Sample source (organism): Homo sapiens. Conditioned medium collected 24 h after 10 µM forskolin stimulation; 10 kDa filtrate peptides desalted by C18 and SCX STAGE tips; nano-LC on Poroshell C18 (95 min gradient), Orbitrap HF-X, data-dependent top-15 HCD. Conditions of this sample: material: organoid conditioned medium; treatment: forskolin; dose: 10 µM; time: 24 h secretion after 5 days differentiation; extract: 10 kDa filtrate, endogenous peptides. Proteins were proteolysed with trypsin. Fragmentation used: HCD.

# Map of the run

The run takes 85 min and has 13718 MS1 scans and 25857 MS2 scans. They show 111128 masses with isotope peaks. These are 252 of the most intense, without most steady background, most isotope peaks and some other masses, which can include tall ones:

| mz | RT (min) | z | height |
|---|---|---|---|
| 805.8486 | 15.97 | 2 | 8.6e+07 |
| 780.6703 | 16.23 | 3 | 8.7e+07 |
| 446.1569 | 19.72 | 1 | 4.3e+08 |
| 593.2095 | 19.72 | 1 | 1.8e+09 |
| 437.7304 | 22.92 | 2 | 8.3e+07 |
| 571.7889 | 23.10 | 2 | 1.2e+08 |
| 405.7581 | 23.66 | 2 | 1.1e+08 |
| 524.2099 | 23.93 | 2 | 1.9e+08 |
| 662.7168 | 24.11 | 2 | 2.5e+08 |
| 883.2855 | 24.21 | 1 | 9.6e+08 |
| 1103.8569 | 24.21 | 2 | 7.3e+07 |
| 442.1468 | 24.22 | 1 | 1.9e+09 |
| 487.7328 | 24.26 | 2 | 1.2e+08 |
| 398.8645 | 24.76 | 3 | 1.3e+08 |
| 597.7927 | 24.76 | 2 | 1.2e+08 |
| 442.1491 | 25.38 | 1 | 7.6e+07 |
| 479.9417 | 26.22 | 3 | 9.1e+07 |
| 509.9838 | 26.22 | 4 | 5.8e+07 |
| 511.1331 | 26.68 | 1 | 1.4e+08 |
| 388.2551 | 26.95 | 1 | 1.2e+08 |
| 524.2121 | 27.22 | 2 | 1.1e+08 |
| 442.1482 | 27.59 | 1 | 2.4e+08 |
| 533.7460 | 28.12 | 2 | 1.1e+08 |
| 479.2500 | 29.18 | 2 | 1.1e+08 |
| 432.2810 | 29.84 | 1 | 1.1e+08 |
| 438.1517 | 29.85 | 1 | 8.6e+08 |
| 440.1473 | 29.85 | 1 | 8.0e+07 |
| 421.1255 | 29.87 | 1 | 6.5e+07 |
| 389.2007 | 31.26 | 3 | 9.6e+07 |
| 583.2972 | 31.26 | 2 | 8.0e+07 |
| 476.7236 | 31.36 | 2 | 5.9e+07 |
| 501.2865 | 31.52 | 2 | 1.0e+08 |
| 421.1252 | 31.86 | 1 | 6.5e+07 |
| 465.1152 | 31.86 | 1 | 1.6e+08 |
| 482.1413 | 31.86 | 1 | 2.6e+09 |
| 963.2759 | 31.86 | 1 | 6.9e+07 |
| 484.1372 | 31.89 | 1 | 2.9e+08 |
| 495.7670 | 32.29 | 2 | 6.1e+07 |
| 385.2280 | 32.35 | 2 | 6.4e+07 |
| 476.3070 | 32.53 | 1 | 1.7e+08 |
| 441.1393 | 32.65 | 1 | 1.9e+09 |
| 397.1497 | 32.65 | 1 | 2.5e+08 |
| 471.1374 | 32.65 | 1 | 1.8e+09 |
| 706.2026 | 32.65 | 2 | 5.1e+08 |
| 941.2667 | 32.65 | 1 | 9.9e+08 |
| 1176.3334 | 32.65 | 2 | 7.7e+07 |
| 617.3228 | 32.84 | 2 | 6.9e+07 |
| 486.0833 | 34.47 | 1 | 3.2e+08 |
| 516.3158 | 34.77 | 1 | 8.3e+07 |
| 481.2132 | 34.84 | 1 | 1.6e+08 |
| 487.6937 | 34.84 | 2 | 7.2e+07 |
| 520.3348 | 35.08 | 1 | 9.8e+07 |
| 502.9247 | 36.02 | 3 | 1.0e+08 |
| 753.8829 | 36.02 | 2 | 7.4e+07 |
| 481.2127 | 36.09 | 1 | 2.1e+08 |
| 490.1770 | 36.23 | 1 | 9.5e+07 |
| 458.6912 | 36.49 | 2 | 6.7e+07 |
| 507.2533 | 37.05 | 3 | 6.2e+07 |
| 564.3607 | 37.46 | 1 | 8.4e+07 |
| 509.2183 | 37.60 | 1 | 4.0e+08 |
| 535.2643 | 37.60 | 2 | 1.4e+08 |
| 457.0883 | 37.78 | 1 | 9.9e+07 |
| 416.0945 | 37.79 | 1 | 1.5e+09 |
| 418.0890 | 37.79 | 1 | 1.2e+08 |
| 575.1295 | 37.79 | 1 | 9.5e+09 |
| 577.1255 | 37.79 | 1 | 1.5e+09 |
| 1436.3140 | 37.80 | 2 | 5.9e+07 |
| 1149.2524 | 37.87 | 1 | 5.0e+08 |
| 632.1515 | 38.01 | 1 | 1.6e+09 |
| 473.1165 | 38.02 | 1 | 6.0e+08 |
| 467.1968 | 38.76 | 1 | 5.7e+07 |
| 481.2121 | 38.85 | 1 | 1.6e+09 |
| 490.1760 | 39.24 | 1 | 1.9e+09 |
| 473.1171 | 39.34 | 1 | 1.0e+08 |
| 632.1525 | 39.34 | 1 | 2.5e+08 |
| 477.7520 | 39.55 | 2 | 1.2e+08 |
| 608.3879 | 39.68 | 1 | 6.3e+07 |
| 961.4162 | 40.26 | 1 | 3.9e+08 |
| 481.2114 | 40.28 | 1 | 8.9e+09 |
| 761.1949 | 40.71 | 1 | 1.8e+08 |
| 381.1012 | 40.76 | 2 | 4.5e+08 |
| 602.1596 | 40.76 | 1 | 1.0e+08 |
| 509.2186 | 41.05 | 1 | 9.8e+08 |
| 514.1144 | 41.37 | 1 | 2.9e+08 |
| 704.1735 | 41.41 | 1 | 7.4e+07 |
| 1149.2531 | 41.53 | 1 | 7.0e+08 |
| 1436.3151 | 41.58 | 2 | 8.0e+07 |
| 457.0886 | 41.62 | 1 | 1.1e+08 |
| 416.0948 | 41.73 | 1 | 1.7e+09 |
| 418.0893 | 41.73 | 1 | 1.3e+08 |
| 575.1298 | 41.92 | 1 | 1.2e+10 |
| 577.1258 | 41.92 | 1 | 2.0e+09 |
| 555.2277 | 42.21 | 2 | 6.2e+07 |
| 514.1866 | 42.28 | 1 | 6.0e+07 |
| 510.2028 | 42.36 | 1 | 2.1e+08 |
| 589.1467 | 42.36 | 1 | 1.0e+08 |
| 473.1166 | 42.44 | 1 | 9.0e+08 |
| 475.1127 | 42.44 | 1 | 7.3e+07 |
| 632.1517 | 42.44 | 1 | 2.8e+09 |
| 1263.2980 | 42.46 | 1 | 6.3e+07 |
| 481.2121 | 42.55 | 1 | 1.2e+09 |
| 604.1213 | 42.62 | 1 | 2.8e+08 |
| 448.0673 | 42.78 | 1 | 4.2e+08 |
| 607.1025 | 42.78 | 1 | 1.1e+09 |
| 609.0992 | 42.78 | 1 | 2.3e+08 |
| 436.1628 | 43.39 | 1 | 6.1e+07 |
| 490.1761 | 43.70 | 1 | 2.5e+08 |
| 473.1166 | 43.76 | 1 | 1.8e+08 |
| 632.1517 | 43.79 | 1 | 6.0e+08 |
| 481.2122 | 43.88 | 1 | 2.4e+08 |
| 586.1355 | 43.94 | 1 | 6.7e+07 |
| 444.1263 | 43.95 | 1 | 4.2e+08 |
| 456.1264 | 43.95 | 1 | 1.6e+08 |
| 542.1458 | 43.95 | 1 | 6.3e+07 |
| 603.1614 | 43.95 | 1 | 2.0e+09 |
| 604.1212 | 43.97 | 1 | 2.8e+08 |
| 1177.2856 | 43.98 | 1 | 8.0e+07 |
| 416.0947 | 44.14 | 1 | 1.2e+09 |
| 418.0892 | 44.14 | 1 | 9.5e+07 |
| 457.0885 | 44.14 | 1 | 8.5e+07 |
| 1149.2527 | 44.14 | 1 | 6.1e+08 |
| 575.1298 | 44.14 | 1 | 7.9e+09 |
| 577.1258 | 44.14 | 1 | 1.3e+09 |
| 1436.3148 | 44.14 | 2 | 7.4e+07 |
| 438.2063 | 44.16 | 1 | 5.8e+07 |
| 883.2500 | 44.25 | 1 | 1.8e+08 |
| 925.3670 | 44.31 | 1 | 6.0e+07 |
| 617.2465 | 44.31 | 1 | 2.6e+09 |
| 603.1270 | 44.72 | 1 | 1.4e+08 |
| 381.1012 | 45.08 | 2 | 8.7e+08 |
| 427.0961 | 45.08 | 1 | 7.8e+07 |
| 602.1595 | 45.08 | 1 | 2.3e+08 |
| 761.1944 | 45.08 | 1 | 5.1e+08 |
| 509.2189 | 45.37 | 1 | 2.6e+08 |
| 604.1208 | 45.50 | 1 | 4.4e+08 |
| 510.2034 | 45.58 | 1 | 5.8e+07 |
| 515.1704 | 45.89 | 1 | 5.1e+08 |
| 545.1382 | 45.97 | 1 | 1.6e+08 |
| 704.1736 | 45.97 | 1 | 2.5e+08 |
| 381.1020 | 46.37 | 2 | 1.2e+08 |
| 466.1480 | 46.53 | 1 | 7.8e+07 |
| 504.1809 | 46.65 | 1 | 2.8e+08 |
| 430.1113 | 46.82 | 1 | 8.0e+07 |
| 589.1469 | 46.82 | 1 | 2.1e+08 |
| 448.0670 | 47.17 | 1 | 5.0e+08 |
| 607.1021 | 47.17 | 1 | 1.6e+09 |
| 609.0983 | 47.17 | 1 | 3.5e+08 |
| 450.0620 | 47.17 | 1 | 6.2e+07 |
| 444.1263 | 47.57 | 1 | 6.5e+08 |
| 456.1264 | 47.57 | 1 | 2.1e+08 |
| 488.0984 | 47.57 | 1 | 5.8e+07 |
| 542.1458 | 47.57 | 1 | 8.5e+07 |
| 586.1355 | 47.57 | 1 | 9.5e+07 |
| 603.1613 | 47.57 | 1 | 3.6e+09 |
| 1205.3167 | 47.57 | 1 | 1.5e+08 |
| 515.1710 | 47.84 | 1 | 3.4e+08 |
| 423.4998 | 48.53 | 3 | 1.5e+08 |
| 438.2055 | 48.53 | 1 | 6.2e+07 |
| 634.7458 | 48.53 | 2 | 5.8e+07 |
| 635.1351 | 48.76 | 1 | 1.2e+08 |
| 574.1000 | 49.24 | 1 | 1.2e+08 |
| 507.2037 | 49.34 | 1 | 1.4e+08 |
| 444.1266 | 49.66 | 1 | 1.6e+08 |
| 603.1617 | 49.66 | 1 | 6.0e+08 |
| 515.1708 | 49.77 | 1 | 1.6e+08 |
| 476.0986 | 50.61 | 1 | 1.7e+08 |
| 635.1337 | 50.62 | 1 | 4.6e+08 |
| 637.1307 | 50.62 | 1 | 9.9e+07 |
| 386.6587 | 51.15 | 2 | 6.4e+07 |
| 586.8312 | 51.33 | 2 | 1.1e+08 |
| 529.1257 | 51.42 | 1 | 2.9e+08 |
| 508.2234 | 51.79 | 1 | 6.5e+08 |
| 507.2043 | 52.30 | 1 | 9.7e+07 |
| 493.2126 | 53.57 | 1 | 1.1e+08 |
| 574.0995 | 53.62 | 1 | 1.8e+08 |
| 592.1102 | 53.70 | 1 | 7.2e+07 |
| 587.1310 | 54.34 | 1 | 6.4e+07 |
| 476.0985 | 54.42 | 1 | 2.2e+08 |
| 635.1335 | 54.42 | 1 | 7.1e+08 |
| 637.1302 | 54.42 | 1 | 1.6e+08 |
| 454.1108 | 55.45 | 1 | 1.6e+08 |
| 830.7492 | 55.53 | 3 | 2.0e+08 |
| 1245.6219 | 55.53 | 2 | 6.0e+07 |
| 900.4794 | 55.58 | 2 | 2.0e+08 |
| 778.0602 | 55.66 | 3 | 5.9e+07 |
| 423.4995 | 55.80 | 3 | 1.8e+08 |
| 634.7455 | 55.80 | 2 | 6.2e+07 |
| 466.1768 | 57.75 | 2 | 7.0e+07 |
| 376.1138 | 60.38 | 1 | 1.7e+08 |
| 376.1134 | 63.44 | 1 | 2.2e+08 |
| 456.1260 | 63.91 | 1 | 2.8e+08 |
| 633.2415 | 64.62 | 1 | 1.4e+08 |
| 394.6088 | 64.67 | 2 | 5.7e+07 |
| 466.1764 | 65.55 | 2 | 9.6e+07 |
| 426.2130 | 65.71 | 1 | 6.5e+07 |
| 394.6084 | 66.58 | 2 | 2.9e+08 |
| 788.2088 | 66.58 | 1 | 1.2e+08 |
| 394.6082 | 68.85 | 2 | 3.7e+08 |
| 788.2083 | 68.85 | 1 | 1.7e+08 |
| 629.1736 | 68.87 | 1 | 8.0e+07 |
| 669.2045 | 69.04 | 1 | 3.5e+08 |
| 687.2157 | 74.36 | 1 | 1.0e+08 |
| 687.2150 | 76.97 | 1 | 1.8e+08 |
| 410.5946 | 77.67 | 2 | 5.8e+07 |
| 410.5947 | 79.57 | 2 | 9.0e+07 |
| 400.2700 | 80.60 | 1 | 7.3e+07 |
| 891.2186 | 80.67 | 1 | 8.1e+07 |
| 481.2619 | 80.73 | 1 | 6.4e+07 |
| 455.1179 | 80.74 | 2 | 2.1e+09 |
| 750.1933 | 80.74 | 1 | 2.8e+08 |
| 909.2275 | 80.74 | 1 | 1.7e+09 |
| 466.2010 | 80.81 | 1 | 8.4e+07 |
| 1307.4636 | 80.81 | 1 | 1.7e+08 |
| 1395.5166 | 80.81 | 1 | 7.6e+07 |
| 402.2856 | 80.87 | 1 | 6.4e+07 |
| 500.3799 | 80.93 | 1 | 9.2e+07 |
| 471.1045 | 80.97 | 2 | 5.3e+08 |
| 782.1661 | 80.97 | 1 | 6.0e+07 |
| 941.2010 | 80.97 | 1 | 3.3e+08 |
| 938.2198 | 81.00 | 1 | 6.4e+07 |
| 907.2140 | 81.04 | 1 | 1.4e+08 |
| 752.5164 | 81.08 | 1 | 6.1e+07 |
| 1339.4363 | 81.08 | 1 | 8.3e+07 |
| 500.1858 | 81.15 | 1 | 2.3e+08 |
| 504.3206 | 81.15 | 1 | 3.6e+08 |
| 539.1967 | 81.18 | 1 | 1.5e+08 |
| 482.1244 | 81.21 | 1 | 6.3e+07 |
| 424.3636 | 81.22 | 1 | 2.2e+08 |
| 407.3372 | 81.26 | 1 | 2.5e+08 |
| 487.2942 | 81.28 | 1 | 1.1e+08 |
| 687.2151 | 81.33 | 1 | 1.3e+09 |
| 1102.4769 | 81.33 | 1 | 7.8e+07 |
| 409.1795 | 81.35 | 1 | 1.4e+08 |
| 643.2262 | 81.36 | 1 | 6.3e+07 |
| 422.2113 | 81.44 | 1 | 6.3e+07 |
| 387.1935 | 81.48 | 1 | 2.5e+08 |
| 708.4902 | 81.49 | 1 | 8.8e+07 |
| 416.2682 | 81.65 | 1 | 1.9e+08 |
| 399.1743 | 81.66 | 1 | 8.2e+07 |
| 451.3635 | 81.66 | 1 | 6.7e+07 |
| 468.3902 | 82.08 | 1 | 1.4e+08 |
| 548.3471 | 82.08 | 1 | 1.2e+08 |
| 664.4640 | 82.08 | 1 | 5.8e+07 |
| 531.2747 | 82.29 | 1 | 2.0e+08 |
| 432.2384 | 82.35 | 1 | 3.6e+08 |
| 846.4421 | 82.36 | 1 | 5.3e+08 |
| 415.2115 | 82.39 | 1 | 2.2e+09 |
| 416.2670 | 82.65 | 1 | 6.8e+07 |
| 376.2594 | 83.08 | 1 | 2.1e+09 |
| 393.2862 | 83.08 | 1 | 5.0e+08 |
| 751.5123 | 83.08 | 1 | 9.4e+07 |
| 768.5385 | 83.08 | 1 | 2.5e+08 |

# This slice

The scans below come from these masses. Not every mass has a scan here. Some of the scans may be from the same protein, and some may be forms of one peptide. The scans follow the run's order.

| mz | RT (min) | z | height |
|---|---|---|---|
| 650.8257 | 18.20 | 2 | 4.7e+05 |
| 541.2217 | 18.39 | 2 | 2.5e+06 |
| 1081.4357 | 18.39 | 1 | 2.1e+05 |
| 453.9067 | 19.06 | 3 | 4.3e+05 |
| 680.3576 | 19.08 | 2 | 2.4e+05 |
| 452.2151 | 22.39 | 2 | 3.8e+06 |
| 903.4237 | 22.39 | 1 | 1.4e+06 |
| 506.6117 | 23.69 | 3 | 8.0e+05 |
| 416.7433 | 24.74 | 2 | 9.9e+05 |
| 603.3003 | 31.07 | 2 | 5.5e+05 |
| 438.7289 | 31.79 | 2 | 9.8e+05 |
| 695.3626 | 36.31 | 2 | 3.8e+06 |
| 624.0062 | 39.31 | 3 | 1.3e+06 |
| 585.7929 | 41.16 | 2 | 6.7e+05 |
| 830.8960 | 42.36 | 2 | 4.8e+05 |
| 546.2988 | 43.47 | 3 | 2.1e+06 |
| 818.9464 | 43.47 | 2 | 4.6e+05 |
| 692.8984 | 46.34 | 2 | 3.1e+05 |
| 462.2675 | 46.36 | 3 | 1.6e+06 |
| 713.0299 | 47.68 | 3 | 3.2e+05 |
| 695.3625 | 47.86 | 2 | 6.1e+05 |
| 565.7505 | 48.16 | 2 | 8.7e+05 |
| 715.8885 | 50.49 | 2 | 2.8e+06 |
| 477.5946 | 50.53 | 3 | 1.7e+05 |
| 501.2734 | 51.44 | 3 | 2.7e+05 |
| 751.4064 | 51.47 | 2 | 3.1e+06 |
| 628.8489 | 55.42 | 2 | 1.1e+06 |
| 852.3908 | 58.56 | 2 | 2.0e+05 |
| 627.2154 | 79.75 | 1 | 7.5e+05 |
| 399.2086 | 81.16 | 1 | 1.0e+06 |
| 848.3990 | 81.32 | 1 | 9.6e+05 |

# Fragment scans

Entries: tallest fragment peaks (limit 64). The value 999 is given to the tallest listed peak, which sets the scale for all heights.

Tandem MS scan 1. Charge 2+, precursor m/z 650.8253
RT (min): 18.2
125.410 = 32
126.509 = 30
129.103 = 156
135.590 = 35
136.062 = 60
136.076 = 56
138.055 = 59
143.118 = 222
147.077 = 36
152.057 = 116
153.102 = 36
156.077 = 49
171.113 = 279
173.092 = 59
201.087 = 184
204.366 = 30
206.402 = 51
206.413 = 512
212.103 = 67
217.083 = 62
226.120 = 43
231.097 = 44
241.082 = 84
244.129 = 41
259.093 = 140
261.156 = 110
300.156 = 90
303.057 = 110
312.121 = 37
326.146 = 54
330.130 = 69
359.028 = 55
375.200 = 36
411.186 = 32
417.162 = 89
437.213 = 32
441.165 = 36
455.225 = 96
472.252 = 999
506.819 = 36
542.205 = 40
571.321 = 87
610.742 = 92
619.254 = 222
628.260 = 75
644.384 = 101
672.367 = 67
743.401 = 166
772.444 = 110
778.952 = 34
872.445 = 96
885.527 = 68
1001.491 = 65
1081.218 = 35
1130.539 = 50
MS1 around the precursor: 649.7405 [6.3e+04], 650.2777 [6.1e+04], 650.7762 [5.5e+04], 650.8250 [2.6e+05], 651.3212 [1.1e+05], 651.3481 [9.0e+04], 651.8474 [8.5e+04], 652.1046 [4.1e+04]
Best hit: VAEEEATVPNNK
Estimated confidence: 99%
Fragment annotation: 472.252 -> y4+ | 171.113 -> b2+ | 143.118 -> a2+ | 201.087 -> AE internal | 743.401 -> y7+ | 129.103 -> y1-H2O+ | 259.093 -> EE internal | 261.156 -> y2+ | 872.445 -> y8+ | 455.225 -> y4-NH3+ | 300.156 -> b3+ | 571.321 -> y5+ | 241.082 -> EE-H2O internal | 330.130 -> AEE internal | 212.103 -> PN internal | 672.367 -> y6+ | 1001.491 -> y9+ | 173.092 -> AT internal | 326.146 -> PNN internal | 1130.539 -> y10+ | 231.097 -> EE-CO internal | 244.129 -> y2-NH3+ | 312.121 -> AEE-H2O internal | 153.102 -> b2-H2O+ | 375.200 -> y3+ | 411.186 -> b4-H2O+

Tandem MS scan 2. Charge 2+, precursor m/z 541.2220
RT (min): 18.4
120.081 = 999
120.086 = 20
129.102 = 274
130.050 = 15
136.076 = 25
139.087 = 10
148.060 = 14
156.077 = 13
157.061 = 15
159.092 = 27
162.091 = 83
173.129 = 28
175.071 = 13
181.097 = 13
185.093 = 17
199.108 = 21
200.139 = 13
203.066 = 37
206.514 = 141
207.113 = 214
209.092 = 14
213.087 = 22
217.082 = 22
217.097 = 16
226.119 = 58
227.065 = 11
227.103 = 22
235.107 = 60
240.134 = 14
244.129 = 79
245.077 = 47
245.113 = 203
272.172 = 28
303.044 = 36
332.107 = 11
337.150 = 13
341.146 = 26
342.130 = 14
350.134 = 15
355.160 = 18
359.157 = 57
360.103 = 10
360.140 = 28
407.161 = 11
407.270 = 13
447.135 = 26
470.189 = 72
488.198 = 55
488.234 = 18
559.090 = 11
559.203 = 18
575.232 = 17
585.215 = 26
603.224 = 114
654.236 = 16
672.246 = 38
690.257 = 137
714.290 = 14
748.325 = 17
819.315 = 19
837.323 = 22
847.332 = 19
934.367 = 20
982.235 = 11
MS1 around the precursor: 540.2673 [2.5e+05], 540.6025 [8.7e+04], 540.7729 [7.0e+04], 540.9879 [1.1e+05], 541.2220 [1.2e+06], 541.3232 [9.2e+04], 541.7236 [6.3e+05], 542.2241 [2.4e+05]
Best hit: FSDEDKDPE
Estimated confidence: 99%
Fragment annotation: 120.081 -> F immonium | 207.113 -> a2+ | 245.113 -> y2+ | 244.129 -> DK internal | 235.107 -> b2+ | 359.157 -> DKD internal | 488.198 -> DEDK internal | 245.077 -> DE internal | 203.066 -> SD internal | 360.140 -> y3+ | 447.135 -> SDED internal | 227.103 -> y2-H2O+ | 837.323 -> b7+ | 217.082 -> DE-CO internal | 213.087 -> DP internal | 847.332 -> y7+ | 819.315 -> b7-H2O+ | 488.234 -> y4+ | 185.093 -> DP-CO internal | 217.097 -> b2-H2O+ | 350.134 -> b3+ | 130.050 -> y1-H2O+ | 342.130 -> y3-H2O+ | 148.060 -> y1+ | 714.290 -> y6-H2O+ | 175.071 -> SD-CO internal | 227.065 -> DE-H2O internal | 332.107 -> SDE internal | 360.103 -> DED internal

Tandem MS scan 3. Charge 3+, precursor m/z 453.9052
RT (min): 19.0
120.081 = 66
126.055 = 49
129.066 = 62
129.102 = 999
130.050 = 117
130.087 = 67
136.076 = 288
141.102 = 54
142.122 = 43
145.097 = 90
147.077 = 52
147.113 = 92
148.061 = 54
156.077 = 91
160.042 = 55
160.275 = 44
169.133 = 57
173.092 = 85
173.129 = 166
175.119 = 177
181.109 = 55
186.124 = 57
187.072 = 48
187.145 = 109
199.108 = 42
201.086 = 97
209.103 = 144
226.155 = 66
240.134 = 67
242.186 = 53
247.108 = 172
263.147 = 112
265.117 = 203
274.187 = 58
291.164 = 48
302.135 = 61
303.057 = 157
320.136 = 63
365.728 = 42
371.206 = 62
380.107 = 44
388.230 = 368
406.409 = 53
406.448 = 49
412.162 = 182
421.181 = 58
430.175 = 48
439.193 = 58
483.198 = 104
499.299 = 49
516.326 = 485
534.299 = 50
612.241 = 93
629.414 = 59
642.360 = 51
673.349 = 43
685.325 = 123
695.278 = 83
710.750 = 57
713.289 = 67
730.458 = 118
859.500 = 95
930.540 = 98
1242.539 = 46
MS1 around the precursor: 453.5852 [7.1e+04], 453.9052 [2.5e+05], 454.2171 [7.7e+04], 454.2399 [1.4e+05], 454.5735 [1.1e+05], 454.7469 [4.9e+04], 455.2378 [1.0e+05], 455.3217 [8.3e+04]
Best hit: EYHAETIKNVR
Estimated confidence: 99%
Fragment annotation: 516.326 -> y4+ | 388.230 -> y3+ | 136.076 -> Y immonium | 265.117 -> a2+ | 412.162 -> b3-H2O+ | 175.119 -> y1+ | 730.458 -> y6+ | 483.198 -> b4-H2O+ | 930.540 -> y8+ | 859.500 -> y7+ | 612.241 -> b5-H2O+ | 713.289 -> b6-H2O+ | 371.206 -> y3-NH3+ | 302.135 -> AET internal | 629.414 -> y5+ | 274.187 -> y2+ | 439.193 -> HAET internal | 534.299 -> y9++ | 499.299 -> y4-NH3+ | 430.175 -> b3+ | 365.728 -> y6++

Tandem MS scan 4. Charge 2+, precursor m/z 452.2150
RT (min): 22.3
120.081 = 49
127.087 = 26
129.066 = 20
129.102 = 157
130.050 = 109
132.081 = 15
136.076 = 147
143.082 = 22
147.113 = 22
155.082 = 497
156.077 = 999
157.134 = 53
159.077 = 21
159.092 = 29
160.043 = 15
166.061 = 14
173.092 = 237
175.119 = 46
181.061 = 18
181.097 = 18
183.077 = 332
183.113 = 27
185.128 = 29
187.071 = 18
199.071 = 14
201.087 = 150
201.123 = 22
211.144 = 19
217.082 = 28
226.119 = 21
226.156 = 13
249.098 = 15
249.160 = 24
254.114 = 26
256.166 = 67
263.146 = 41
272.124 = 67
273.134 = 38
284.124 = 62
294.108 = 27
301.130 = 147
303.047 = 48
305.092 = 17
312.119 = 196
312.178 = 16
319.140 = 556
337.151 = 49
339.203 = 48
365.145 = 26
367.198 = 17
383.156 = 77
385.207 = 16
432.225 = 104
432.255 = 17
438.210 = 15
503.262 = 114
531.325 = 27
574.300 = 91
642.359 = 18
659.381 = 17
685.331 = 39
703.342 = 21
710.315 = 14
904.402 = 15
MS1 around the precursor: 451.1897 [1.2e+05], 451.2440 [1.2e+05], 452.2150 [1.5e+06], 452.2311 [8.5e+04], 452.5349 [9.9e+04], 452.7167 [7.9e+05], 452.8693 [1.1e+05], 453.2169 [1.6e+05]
Best hit: EAEAAIYH
Estimated confidence: 99%
Fragment annotation: 156.077 -> y1+ | 319.140 -> y2+ | 183.077 -> b2-H2O+ | 173.092 -> a2+ | 312.119 -> b3-H2O+ | 201.087 -> b2+ | 136.076 -> Y immonium | 301.130 -> y2-H2O+ | 503.262 -> y4+ | 432.225 -> y3+ | 574.300 -> y5+ | 383.156 -> b4-H2O+ | 256.166 -> AAI internal | 272.124 -> AEA internal | 157.134 -> AI-CO internal | 685.331 -> y6-H2O+ | 185.128 -> AI internal | 254.114 -> AEA-H2O internal | 143.082 -> AA internal | 703.342 -> y6+ | 385.207 -> EAAI internal

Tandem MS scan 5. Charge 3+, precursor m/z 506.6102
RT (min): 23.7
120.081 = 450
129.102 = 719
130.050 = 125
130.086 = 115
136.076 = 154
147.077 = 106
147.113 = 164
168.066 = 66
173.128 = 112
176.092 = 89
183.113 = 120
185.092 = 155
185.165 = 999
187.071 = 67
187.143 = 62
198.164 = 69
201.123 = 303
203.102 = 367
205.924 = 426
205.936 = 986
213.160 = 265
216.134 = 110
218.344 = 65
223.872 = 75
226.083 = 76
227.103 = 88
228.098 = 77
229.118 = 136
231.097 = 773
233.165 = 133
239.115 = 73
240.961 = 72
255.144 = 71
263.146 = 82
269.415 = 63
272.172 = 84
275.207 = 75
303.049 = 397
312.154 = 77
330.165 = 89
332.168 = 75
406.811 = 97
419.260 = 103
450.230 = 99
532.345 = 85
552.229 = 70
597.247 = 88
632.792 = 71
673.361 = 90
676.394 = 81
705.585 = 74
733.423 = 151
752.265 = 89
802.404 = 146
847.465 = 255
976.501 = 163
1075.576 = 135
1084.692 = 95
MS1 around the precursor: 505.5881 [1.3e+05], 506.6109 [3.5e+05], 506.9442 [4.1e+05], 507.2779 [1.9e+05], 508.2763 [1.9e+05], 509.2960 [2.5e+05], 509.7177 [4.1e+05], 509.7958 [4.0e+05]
Best hit: LVTEVENGGSLGSKK
Estimated confidence: 99%
Fragment annotation: 185.165 -> a2+ | 129.102 -> y1-H2O+ | 213.160 -> b2+ | 847.465 -> y9+ | 147.113 -> y1+ | 976.501 -> y10+ | 733.423 -> y8+ | 1075.576 -> y11+ | 130.086 -> y1-NH3+ | 419.260 -> y4+ | 330.165 -> VTE internal | 532.345 -> y5+ | 676.394 -> y7+ | 312.154 -> VTE-H2O internal | 275.207 -> y2+

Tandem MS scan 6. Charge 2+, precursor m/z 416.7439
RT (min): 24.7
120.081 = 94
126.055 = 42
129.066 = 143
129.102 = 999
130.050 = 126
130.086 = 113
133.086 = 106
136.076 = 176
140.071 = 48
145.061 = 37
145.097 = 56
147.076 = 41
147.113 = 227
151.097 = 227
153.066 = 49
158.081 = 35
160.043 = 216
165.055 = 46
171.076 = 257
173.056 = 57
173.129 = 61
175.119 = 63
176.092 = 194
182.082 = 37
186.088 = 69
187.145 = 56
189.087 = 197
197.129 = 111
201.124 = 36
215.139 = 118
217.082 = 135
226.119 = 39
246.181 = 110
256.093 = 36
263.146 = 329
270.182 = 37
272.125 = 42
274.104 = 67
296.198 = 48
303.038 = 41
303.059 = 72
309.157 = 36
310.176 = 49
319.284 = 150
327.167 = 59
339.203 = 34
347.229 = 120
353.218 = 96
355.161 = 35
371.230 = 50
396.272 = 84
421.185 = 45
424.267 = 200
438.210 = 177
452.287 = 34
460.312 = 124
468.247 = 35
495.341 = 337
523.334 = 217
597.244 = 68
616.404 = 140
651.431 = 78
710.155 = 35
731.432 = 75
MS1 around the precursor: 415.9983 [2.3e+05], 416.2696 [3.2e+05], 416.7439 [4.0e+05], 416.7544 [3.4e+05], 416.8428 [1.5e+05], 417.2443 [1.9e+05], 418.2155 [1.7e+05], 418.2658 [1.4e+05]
Best hit: TDGVITVK
Estimated confidence: 99%
Fragment annotation: 129.102 -> y1-H2O+ | 147.113 -> y1+ | 189.087 -> a2+ | 616.404 -> y6+ | 217.082 -> b2+ | 460.312 -> y4+ | 347.229 -> y3+ | 130.086 -> y1-NH3+ | 246.181 -> y2+ | 731.432 -> y7+ | 274.104 -> b3+ | 256.093 -> b3-H2O+ | 355.161 -> b4-H2O+ | 468.247 -> b5-H2O+

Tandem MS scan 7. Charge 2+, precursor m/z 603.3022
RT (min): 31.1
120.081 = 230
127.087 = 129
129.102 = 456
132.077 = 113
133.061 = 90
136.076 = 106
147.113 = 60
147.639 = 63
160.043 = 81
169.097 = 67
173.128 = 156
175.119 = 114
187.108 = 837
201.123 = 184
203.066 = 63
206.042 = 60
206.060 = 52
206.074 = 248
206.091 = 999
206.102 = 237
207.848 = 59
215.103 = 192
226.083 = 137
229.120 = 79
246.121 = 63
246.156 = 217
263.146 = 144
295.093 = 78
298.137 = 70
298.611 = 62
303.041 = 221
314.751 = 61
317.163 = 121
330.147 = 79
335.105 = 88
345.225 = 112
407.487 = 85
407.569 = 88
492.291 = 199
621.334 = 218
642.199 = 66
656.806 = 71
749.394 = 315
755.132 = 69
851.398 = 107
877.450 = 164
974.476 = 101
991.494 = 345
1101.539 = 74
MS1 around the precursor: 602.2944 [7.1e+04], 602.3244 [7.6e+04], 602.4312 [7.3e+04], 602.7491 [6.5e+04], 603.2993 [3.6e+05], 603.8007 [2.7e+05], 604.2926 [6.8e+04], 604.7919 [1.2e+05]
Best hit: DVNQQEFVRA
Estimated confidence: 99%
Fragment annotation: 187.108 -> a2+ | 991.494 -> y8+ | 749.394 -> y6+ | 120.081 -> F immonium | 621.334 -> y5+ | 246.156 -> y2+ | 492.291 -> y4+ | 215.103 -> b2+ | 877.450 -> y7+ | 345.225 -> y3+ | 974.476 -> y8-NH3+

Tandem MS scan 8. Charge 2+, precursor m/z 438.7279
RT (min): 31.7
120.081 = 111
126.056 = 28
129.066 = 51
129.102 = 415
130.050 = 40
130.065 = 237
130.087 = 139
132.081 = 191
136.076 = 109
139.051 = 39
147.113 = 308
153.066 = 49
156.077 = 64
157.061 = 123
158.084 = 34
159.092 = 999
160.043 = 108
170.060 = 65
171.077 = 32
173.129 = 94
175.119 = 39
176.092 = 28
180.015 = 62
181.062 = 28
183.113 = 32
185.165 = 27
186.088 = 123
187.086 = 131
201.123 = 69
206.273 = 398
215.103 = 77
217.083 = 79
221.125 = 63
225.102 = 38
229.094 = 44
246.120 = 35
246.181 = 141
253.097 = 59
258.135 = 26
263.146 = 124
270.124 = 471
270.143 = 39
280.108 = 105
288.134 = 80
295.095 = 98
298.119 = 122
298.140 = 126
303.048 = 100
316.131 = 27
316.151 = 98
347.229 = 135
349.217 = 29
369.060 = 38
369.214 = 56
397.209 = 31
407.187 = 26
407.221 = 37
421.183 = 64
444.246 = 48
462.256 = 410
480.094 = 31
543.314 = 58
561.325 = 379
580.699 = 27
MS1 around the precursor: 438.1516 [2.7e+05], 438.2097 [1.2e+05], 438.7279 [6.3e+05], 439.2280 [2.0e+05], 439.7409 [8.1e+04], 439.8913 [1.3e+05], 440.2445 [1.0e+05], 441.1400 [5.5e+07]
Best hit: EWVDTVK
Estimated confidence: 99%
Fragment annotation: 159.092 -> W immonium | 129.102 -> y1-H2O+ | 462.256 -> y4+ | 561.325 -> y5+ | 147.113 -> y1+ | 246.181 -> y2+ | 130.087 -> y1-NH3+ | 347.229 -> y3+ | 298.140 -> VDT-H2O internal | 298.119 -> b2-H2O+ | 316.151 -> VDT internal | 288.134 -> a2+ | 543.314 -> y5-H2O+ | 444.246 -> y4-H2O+ | 316.131 -> b2+

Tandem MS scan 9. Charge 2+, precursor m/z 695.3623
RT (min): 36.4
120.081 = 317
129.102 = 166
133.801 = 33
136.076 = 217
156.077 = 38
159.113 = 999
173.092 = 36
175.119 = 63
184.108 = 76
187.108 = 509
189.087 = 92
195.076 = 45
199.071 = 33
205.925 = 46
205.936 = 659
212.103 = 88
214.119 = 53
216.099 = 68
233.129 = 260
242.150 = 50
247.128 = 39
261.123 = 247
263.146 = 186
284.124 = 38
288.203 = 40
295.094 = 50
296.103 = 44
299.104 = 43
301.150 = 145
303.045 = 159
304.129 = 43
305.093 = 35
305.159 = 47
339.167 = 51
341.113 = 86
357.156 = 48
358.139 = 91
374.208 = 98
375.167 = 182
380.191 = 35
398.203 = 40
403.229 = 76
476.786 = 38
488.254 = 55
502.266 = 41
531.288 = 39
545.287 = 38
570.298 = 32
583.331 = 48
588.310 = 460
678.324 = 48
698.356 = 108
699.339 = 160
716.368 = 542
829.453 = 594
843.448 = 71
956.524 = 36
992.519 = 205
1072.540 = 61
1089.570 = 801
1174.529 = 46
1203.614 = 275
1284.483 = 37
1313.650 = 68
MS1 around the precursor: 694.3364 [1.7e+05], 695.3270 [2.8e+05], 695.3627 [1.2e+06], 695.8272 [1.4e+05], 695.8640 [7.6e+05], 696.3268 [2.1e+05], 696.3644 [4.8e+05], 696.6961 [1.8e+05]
Best hit: SVNPYLQGQRLD
Estimated confidence: 99%
Fragment annotation: 159.113 -> a2+ | 1089.570 -> y9+ | 829.453 -> y7+ | 716.368 -> y6+ | 187.108 -> b2+ | 588.310 -> y5+ | 1203.614 -> y10+ | 233.129 -> PY-CO internal | 261.123 -> PY internal | 136.076 -> Y immonium | 992.519 -> y8+ | 375.167 -> NPY internal | 699.339 -> y6-NH3+ | 301.150 -> b3+ | 698.356 -> y6-H2O+ | 374.208 -> PYL internal | 212.103 -> NP internal | 403.229 -> y3+ | 184.108 -> NP-CO internal | 1072.540 -> y9-NH3+ | 214.119 -> VN internal | 242.150 -> LQ internal | 502.266 -> PYLQ internal | 398.203 -> b4+ | 531.288 -> y4+ | 247.128 -> y2+ | 284.124 -> b3-NH3+ | 545.287 -> y9++ | 380.191 -> b4-H2O+ | 570.298 -> y5-H2O+

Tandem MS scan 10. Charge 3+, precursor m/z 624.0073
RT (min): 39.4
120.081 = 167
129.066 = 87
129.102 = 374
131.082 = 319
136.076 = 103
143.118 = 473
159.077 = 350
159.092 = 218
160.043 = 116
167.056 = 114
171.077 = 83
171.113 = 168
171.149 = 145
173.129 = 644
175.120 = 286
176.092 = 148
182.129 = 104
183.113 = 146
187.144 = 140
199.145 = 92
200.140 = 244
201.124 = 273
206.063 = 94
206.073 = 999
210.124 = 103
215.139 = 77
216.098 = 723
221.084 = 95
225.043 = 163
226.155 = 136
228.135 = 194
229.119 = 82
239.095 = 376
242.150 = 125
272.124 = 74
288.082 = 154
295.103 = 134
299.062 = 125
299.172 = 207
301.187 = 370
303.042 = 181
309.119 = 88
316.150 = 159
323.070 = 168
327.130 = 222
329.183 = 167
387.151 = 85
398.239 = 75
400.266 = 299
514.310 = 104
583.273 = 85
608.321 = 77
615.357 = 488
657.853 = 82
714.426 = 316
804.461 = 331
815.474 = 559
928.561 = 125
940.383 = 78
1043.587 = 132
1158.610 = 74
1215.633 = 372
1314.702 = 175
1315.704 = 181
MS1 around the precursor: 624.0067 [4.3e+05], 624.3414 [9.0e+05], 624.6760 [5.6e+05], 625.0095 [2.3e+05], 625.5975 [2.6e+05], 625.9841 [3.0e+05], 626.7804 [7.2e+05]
Best hit: SAGIQVVGDDLTVTNPKR
Estimated confidence: 99%
Fragment annotation: 216.098 -> b3+ | 815.474 -> y7+ | 615.357 -> y5+ | 1215.633 -> y11+ | 301.187 -> a4+ | 159.077 -> b2+ | 131.082 -> a2+ | 714.426 -> y6+ | 400.266 -> y3+ | 175.120 -> y1+ | 299.172 -> GIQ internal | 1315.704 -> y12+ isotope | 1314.702 -> y12+ | 329.183 -> b4+ | 288.082 -> GDD internal | 1043.587 -> y9+ | 928.561 -> y8+ | 242.150 -> AGI internal | 514.310 -> y4+ | 387.151 -> VGDD internal | 657.853 -> y12++ | 608.321 -> y11++ | 398.239 -> GIQV internal | 1158.610 -> y10+ | 272.124 -> VGD internal

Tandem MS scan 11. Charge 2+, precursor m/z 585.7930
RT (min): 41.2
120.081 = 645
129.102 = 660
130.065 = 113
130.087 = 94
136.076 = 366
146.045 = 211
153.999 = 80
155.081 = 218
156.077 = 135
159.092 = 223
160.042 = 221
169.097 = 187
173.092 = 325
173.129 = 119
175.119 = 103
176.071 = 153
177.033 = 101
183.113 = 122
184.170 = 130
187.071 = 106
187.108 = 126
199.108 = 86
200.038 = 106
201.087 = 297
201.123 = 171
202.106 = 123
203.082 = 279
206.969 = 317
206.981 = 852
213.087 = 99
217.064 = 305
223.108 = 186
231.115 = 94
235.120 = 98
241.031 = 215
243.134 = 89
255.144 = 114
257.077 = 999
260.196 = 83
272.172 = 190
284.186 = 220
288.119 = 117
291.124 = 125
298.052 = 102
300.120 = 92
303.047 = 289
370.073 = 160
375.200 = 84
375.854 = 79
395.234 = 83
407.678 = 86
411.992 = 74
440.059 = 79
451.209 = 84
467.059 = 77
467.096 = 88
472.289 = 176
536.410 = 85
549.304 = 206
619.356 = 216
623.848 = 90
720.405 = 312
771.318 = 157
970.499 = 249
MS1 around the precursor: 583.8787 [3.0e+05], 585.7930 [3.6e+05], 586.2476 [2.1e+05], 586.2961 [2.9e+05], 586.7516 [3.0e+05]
Best hit: AESYTFTVPR
Estimated confidence: 99%
Fragment annotation: 120.081 -> F immonium | 136.076 -> Y immonium | 173.092 -> a2+ | 720.405 -> y6+ | 201.087 -> b2+ | 970.499 -> y8+ | 619.356 -> y5+ | 272.172 -> y2+ | 472.289 -> y4+ | 288.119 -> b3+ | 255.144 -> y2-NH3+ | 175.119 -> y1+

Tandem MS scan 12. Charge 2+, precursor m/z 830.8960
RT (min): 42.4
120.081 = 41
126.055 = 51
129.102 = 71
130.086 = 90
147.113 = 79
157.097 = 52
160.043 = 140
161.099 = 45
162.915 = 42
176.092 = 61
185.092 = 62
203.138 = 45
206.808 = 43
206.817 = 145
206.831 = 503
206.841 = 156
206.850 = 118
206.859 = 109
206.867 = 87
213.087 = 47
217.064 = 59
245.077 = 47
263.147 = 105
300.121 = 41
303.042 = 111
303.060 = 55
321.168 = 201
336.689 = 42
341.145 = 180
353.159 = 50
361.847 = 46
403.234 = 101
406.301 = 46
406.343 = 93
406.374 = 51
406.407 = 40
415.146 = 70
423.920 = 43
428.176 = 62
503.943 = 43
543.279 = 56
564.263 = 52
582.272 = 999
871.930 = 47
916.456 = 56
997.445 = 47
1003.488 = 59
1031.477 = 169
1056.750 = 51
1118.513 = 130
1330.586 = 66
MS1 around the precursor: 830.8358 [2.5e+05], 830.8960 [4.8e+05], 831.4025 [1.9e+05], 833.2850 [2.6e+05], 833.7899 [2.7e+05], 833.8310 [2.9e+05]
Best hit: SPDDPSRYISPDQLA
Estimated confidence: 90%
Fragment annotation: 1031.477 -> b9+ | 1118.513 -> b10+ | 415.146 -> b4+ | 1330.586 -> b12+ | 185.092 -> b2+ | 1003.488 -> a9+ | 543.279 -> y5+ | 157.097 -> a2+ | 203.138 -> y2+ | 300.121 -> b3+

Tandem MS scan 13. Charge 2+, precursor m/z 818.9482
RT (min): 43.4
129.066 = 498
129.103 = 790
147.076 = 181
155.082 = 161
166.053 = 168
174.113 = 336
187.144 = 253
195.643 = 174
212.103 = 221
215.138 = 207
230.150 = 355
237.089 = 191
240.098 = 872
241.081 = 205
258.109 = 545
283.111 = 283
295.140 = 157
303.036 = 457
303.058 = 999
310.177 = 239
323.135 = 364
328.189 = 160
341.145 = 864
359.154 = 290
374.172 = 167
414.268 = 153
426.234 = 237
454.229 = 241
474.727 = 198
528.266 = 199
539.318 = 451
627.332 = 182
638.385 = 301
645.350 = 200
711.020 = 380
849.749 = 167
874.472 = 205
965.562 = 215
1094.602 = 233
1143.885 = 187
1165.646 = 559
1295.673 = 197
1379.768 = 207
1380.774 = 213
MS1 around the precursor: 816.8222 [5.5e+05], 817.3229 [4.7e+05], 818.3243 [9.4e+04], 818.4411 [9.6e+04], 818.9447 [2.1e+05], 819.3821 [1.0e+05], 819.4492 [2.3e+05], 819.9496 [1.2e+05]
Best hit: EQTIAEDLVVTKYK
Estimated confidence: 99%
Fragment annotation: 240.098 -> b2-H2O+ | 341.145 -> b3-H2O+ | 129.103 -> y1-H2O+ | 1165.646 -> y10+ | 258.109 -> b2+ | 539.318 -> y4+ | 638.385 -> y5+ | 359.154 -> b3+ | 454.229 -> b4-H2O+ | 310.177 -> y2+ | 1094.602 -> y9+ | 965.562 -> y8+ | 1380.774 -> y12+ isotope | 1379.768 -> y12+ | 241.081 -> b2-NH3+ | 328.189 -> DLV internal

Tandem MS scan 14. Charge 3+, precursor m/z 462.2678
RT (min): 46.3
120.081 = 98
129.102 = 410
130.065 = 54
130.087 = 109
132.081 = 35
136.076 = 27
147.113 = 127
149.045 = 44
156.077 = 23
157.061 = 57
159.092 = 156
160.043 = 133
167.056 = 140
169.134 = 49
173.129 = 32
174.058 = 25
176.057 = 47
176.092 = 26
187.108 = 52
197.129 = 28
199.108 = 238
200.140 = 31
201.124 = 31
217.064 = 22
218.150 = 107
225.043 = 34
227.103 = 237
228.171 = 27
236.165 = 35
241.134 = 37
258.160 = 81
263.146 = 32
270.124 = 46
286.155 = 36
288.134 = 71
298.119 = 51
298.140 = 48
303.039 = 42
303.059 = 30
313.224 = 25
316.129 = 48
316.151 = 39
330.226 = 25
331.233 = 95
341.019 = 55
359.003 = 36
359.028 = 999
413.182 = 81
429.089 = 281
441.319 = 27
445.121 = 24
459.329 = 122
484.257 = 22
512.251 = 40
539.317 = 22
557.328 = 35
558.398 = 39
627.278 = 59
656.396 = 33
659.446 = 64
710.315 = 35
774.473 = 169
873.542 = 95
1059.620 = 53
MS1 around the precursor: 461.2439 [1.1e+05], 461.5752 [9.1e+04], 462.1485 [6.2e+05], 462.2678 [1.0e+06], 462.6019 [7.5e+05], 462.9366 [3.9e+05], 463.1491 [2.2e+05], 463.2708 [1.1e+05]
Best hit: VPEWVDTVKLAK
Estimated confidence: 99%
Fragment annotation: 129.102 -> y1-H2O+ | 774.473 -> y7+ | 159.092 -> W immonium | 147.113 -> y1+ | 459.329 -> y4+ | 130.087 -> y1-NH3+ | 218.150 -> y2+ | 331.233 -> y3+ | 873.542 -> y8+ | 413.182 -> PEW internal | 659.446 -> y6+ | 627.278 -> PEWVD internal | 1059.620 -> y9+ | 169.134 -> a2+ | 298.140 -> VDT-H2O internal | 512.251 -> b4+ | 316.151 -> VDT internal | 558.398 -> y5+ | 200.140 -> y2-H2O+ | 201.124 -> y2-NH3+ | 197.129 -> b2+ | 441.319 -> y4-H2O+ | 313.224 -> y3-H2O+ | 330.226 -> y6++ | 484.257 -> a4+

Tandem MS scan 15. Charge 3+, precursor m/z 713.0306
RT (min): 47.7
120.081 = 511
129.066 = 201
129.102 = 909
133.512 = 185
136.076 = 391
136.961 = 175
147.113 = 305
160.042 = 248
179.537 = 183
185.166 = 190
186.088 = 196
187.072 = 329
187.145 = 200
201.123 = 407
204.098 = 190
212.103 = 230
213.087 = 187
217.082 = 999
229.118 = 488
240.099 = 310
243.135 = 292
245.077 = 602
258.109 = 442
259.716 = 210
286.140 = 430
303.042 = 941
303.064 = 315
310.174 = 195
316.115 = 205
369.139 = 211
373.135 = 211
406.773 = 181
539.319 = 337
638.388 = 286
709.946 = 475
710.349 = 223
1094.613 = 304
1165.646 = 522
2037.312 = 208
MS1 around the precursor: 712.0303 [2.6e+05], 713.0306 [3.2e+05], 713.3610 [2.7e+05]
Relative to scan 13, this peptide measures about 500.19 Da heavier. The peaks in common include scan 13's y2+, y4+, y5+, y9+ and y10+.
Best hit: DEQQEQTIAEDLVVTKYK
Estimated confidence: 90%
Fragment annotation: 217.082 -> a2+ | 129.102 -> y1-H2O+ | 245.077 -> b2+ | 1165.646 -> y10+ | 136.076 -> Y immonium | 539.319 -> y4+ | 147.113 -> y1+ | 1094.613 -> y9+ | 638.388 -> y5+ | 373.135 -> b3+ | 316.115 -> AED internal | 310.174 -> y2+

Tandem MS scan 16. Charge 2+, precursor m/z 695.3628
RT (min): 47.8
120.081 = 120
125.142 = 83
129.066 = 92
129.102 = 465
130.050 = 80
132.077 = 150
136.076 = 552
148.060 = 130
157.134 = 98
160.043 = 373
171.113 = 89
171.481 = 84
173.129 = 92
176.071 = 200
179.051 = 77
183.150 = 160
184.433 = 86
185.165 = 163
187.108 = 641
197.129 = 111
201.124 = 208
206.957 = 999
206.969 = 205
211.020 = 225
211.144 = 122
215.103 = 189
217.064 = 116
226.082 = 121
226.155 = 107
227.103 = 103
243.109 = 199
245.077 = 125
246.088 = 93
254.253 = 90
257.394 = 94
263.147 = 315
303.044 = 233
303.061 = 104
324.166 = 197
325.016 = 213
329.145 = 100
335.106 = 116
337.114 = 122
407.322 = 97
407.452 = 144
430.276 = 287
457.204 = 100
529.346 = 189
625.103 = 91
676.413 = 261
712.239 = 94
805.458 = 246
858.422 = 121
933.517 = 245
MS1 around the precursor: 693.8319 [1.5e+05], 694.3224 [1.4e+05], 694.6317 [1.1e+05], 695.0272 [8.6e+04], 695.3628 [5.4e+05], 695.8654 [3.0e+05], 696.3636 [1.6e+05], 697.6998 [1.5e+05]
Relative to scan 7, this peptide measures about 184.12 Da heavier. Shared peaks include scan 7's b2+. Shifted by that mass: that scan's y2+ to 430.276 (y4+ here), y3+ to 529.346 (y5+ here), y4+ to 676.413 (y6+ here), y5+ to 805.458 (y7+ here), y6+ to 933.517 (y8+ here).
Best hit: DVNQQEFVRALA
Estimated confidence: 99%
Fragment annotation: 187.108 -> a2+ | 430.276 -> y4+ | 676.413 -> y6+ | 805.458 -> y7+ | 933.517 -> y8+ | 215.103 -> b2+ | 529.346 -> y5+ | 120.081 -> F immonium | 457.204 -> b4+ | 329.145 -> b3+

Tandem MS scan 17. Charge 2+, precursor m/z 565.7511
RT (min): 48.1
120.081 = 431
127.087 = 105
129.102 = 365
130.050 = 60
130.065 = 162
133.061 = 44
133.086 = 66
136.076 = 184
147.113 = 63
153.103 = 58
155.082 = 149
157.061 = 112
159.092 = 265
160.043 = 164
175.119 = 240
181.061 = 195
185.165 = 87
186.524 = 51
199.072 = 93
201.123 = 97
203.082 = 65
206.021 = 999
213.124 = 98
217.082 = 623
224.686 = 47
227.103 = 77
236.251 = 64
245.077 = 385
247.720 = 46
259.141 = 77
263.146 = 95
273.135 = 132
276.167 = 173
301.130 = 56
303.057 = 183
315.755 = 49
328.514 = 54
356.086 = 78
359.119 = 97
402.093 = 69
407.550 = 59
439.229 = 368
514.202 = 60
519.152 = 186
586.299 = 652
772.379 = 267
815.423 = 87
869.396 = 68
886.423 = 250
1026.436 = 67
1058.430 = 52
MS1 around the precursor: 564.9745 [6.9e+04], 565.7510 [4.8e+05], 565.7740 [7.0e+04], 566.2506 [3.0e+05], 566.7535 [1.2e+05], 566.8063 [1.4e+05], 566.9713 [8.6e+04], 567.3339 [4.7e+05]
Best hit: DENWFYTR
Estimated confidence: 99%
Fragment annotation: 586.299 -> y4+ | 217.082 -> a2+ | 120.081 -> F immonium | 245.077 -> b2+ | 439.229 -> y3+ | 772.379 -> y5+ | 159.092 -> W immonium | 886.423 -> y6+ | 175.119 -> y1+ | 136.076 -> Y immonium | 276.167 -> y2+ | 273.135 -> NW-CO internal | 359.119 -> b3+ | 259.141 -> y2-NH3+ | 869.396 -> y6-NH3+ | 301.130 -> NW internal

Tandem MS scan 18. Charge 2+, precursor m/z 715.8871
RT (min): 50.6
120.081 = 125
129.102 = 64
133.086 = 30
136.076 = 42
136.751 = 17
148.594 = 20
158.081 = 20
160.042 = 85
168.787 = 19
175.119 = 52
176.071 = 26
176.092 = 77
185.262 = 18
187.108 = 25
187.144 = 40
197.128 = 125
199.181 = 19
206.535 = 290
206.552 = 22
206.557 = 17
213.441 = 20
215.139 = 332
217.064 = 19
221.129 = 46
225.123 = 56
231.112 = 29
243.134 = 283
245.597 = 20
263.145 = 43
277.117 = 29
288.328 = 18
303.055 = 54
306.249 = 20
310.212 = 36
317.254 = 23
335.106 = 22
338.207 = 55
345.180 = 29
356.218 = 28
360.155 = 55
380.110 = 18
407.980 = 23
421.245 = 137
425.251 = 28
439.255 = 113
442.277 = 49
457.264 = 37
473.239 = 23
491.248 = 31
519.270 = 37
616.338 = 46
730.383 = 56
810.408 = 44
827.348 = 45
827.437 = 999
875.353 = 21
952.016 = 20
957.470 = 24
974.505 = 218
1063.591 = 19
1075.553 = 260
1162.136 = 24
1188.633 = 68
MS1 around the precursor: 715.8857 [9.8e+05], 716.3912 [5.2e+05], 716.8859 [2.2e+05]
Best hit: ELLTFPNSSPGLR
Estimated confidence: 99%
Fragment annotation: 827.437 -> y8+ | 215.139 -> a2+ | 243.134 -> b2+ | 1075.553 -> y10+ | 974.505 -> y9+ | 120.081 -> F immonium | 439.255 -> b4-H2O+ | 1188.633 -> y11+ | 225.123 -> b2-H2O+ | 730.383 -> y7+ | 338.207 -> b3-H2O+ | 175.119 -> y1+ | 442.277 -> y4+ | 616.338 -> y6+ | 810.408 -> y8-NH3+ | 457.264 -> b4+ | 356.218 -> b3+ | 425.251 -> y4-NH3+ | 957.470 -> y9-NH3+

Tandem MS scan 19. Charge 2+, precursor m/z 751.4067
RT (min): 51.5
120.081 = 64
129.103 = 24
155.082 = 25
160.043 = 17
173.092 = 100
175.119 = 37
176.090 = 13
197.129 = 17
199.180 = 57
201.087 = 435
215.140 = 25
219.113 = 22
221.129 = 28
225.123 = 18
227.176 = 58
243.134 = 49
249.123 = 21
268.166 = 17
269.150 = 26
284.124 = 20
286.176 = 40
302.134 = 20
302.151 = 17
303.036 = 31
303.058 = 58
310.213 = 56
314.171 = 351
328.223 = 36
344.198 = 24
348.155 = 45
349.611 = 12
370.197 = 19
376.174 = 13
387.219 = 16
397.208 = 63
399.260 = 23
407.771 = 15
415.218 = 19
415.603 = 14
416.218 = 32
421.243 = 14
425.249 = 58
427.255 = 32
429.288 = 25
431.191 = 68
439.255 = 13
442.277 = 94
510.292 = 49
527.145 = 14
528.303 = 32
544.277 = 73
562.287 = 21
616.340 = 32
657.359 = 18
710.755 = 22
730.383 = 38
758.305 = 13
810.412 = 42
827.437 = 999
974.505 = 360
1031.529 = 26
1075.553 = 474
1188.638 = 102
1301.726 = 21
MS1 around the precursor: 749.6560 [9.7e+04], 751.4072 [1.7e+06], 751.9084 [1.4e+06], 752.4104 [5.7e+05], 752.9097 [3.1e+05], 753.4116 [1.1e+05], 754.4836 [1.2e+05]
Relative to scan 18, this peptide measures about 71.04 Da heavier. The peaks in common include scan 18's y1+, y4+, y6+, y7+, y8+, y9+, y10+ and y11+. Shifted by that mass: scan 18's b2+ to 314.171 (b3+ here), b3+ to 427.255 (b4+ here), b4+ to 528.303 (b5+ here).
Best hit: AELLTFPNSSPGLR
Estimated confidence: 99%
Fragment annotation: 827.437 -> y8+ | 1075.553 -> y10+ | 201.087 -> b2+ | 974.505 -> y9+ | 314.171 -> b3+ | 1188.638 -> y11+ | 173.092 -> a2+ | 442.277 -> y4+ | 120.081 -> F immonium | 425.249 -> y4-NH3+ | 227.176 -> LL internal | 199.180 -> LL-CO internal | 310.213 -> LLT-H2O internal | 510.292 -> b5-H2O+ | 243.134 -> EL internal | 810.412 -> y8-NH3+ | 286.176 -> a3+ | 730.383 -> y7+ | 175.119 -> y1+ | 328.223 -> LLT internal | 616.340 -> y6+ | 427.255 -> b4+ | 528.303 -> b5+ | 221.129 -> TF-CO internal | 215.140 -> LT internal | 155.082 -> PG internal | 399.260 -> a4+ | 249.123 -> TF internal | 1301.726 -> y12+ | 657.359 -> b6-H2O+ | 225.123 -> EL-H2O internal | 197.129 -> LT-H2O internal | 268.166 -> PGL internal

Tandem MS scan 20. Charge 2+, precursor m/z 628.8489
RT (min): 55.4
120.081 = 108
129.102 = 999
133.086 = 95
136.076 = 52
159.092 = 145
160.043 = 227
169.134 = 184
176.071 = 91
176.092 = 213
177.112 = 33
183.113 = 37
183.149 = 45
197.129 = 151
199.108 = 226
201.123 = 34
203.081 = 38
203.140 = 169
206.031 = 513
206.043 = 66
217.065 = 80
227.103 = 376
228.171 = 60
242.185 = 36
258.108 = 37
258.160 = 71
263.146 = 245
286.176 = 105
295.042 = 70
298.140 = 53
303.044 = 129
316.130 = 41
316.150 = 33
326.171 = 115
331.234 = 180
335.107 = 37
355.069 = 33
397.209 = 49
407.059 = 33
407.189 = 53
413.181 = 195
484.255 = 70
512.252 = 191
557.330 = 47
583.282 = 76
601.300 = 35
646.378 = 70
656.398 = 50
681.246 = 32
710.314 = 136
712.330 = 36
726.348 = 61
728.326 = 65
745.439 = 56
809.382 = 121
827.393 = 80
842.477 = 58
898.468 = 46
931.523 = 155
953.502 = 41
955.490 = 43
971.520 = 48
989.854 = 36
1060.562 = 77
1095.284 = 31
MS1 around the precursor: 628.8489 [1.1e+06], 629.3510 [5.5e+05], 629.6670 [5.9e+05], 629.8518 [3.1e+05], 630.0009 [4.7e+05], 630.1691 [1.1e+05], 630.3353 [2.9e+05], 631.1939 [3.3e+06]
Against scan 14, the neutral mass is about 128.10 Da lighter. Recurring here: that scan's b2+ and b4+. Shifted by that mass: that scan's y3+ to 203.140 (y2+ here), y4+ to 331.234 (y3+ here), y7+ to 646.378 (y6+ here), y8+ to 745.439 (y7+ here), y9+ to 931.523 (y8+ here).
Best hit: VPEWVDTVKLA
Estimated confidence: 99%
Fragment annotation: 413.181 -> PEW internal | 512.252 -> b4+ | 169.134 -> a2+ | 331.234 -> y3+ | 203.140 -> y2+ | 931.523 -> y8+ | 197.129 -> b2+ | 159.092 -> W immonium | 809.382 -> b7-H2O+ | 326.171 -> b3+ | 827.393 -> b7+ | 1060.562 -> y9+ | 484.255 -> a4+ | 646.378 -> y6+ | 728.326 -> PEWVDT internal | 726.348 -> b6+ | 745.439 -> y7+ | 298.140 -> VDT-H2O internal | 316.150 -> VDT internal

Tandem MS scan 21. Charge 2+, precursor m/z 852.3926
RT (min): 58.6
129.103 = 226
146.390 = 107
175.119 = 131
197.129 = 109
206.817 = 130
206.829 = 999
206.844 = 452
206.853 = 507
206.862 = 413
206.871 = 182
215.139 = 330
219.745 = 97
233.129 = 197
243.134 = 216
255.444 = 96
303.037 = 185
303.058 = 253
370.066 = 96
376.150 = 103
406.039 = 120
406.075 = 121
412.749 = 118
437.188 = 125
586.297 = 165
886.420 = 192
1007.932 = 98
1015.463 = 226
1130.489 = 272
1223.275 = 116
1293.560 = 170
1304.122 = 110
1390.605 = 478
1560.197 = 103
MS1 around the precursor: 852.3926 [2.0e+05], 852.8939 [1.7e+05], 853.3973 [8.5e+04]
Relative to scan 17, this peptide measures about 573.28 Da heavier. The peaks in common include scan 17's y1+, y4+ and y6+.
Best hit: ELAPYDENWFYTR
Estimated confidence: 99%
Fragment annotation: 1390.605 -> y10+ | 215.139 -> a2+ | 1130.489 -> y8+ | 1015.463 -> y7+ | 243.134 -> b2+ | 886.420 -> y6+ | 1293.560 -> y9+ | 586.297 -> y4+ | 175.119 -> y1+ | 376.150 -> PYD internal

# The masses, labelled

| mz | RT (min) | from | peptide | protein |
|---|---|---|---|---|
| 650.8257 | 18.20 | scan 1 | VAEEEATVPNNK | LDHB |
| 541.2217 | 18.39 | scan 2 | FSDEDKDPE | SCG5 |
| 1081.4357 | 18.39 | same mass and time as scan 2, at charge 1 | FSDEDKDPE | SCG5 |
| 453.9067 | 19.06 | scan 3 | EYHAETIKNVR | PKM |
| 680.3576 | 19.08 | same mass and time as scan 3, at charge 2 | EYHAETIKNVR | PKM |
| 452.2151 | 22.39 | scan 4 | EAEAAIYH | PKM |
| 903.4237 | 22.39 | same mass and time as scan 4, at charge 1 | EAEAAIYH | PKM |
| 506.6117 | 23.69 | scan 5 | LVTEVENGGSLGSKK | PKM |
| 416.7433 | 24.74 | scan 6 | TDGVITVK | CDH1 |
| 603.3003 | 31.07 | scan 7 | DVNQQEFVRA | RPS19 |
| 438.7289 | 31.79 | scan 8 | EWVDTVK | RPS19 |
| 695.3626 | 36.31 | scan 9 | SVNPYLQGQRLD | SCG5 |
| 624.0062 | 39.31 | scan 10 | SAGIQVVGDDLTVTNPKR | ENO1 |
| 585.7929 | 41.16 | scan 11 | AESYTFTVPR | CDH1 |
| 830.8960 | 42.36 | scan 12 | SPDDPSRYISPDQLA | ENO1 |
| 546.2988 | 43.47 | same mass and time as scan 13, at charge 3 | EQTIAEDLVVTKYK | PA2G4 |
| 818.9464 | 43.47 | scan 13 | EQTIAEDLVVTKYK | PA2G4 |
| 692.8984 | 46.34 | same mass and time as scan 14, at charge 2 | VPEWVDTVKLAK | RPS19 |
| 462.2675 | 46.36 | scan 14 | VPEWVDTVKLAK | RPS19 |
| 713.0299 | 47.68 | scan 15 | DEQQEQTIAEDLVVTKYK | PA2G4 |
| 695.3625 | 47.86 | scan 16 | DVNQQEFVRALA | RPS19 |
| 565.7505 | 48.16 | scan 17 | DENWFYTR | RPS19 |
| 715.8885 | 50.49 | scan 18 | ELLTFPNSSPGLR | CDH1 |
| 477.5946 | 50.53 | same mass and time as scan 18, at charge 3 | ELLTFPNSSPGLR | CDH1 |
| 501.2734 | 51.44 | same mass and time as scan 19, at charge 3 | AELLTFPNSSPGLR | CDH1 |
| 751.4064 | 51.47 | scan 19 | AELLTFPNSSPGLR | CDH1 |
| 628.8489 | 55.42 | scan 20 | VPEWVDTVKLA | RPS19 |
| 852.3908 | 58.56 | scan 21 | ELAPYDENWFYTR | RPS19 |
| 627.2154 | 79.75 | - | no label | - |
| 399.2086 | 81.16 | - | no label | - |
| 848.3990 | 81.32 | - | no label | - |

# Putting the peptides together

- Scans 2 and 9: 2 peptides of Neuroendocrine protein 7B2 (SCG5, P05408). These scans cover residues 182-193 and 204-212 of its 212 residues.
- Scans 3, 4 and 5: 3 peptides of Pyruvate kinase PKM (PKM, P14618). These scans cover residues 82-92, 193-207 and 384-391 of its 531 residues.
- Scans 6, 11, 18 and 19: 4 peptides of Cadherin-1 (CDH1, P12830). These scans cover residues 34-43, 79-86 and 137-150 of its 882 residues.
- Scans 7, 8, 14, 16, 17, 20 and 21: 7 peptides of Small ribosomal subunit protein eS19 (RPS19, P39019). These scans cover residues 8-19, 30-41 and 44-56 of its 145 residues.
- Scans 10 and 12: 2 peptides of Alpha-enolase (ENO1, P06733). These scans cover residues 263-277 and 310-327 of its 434 residues.
- Scans 13 and 15: 2 peptides of Proliferation-associated protein 2G4 (PA2G4, Q9UQ80). These scans cover residues 5-22 of its 394 residues.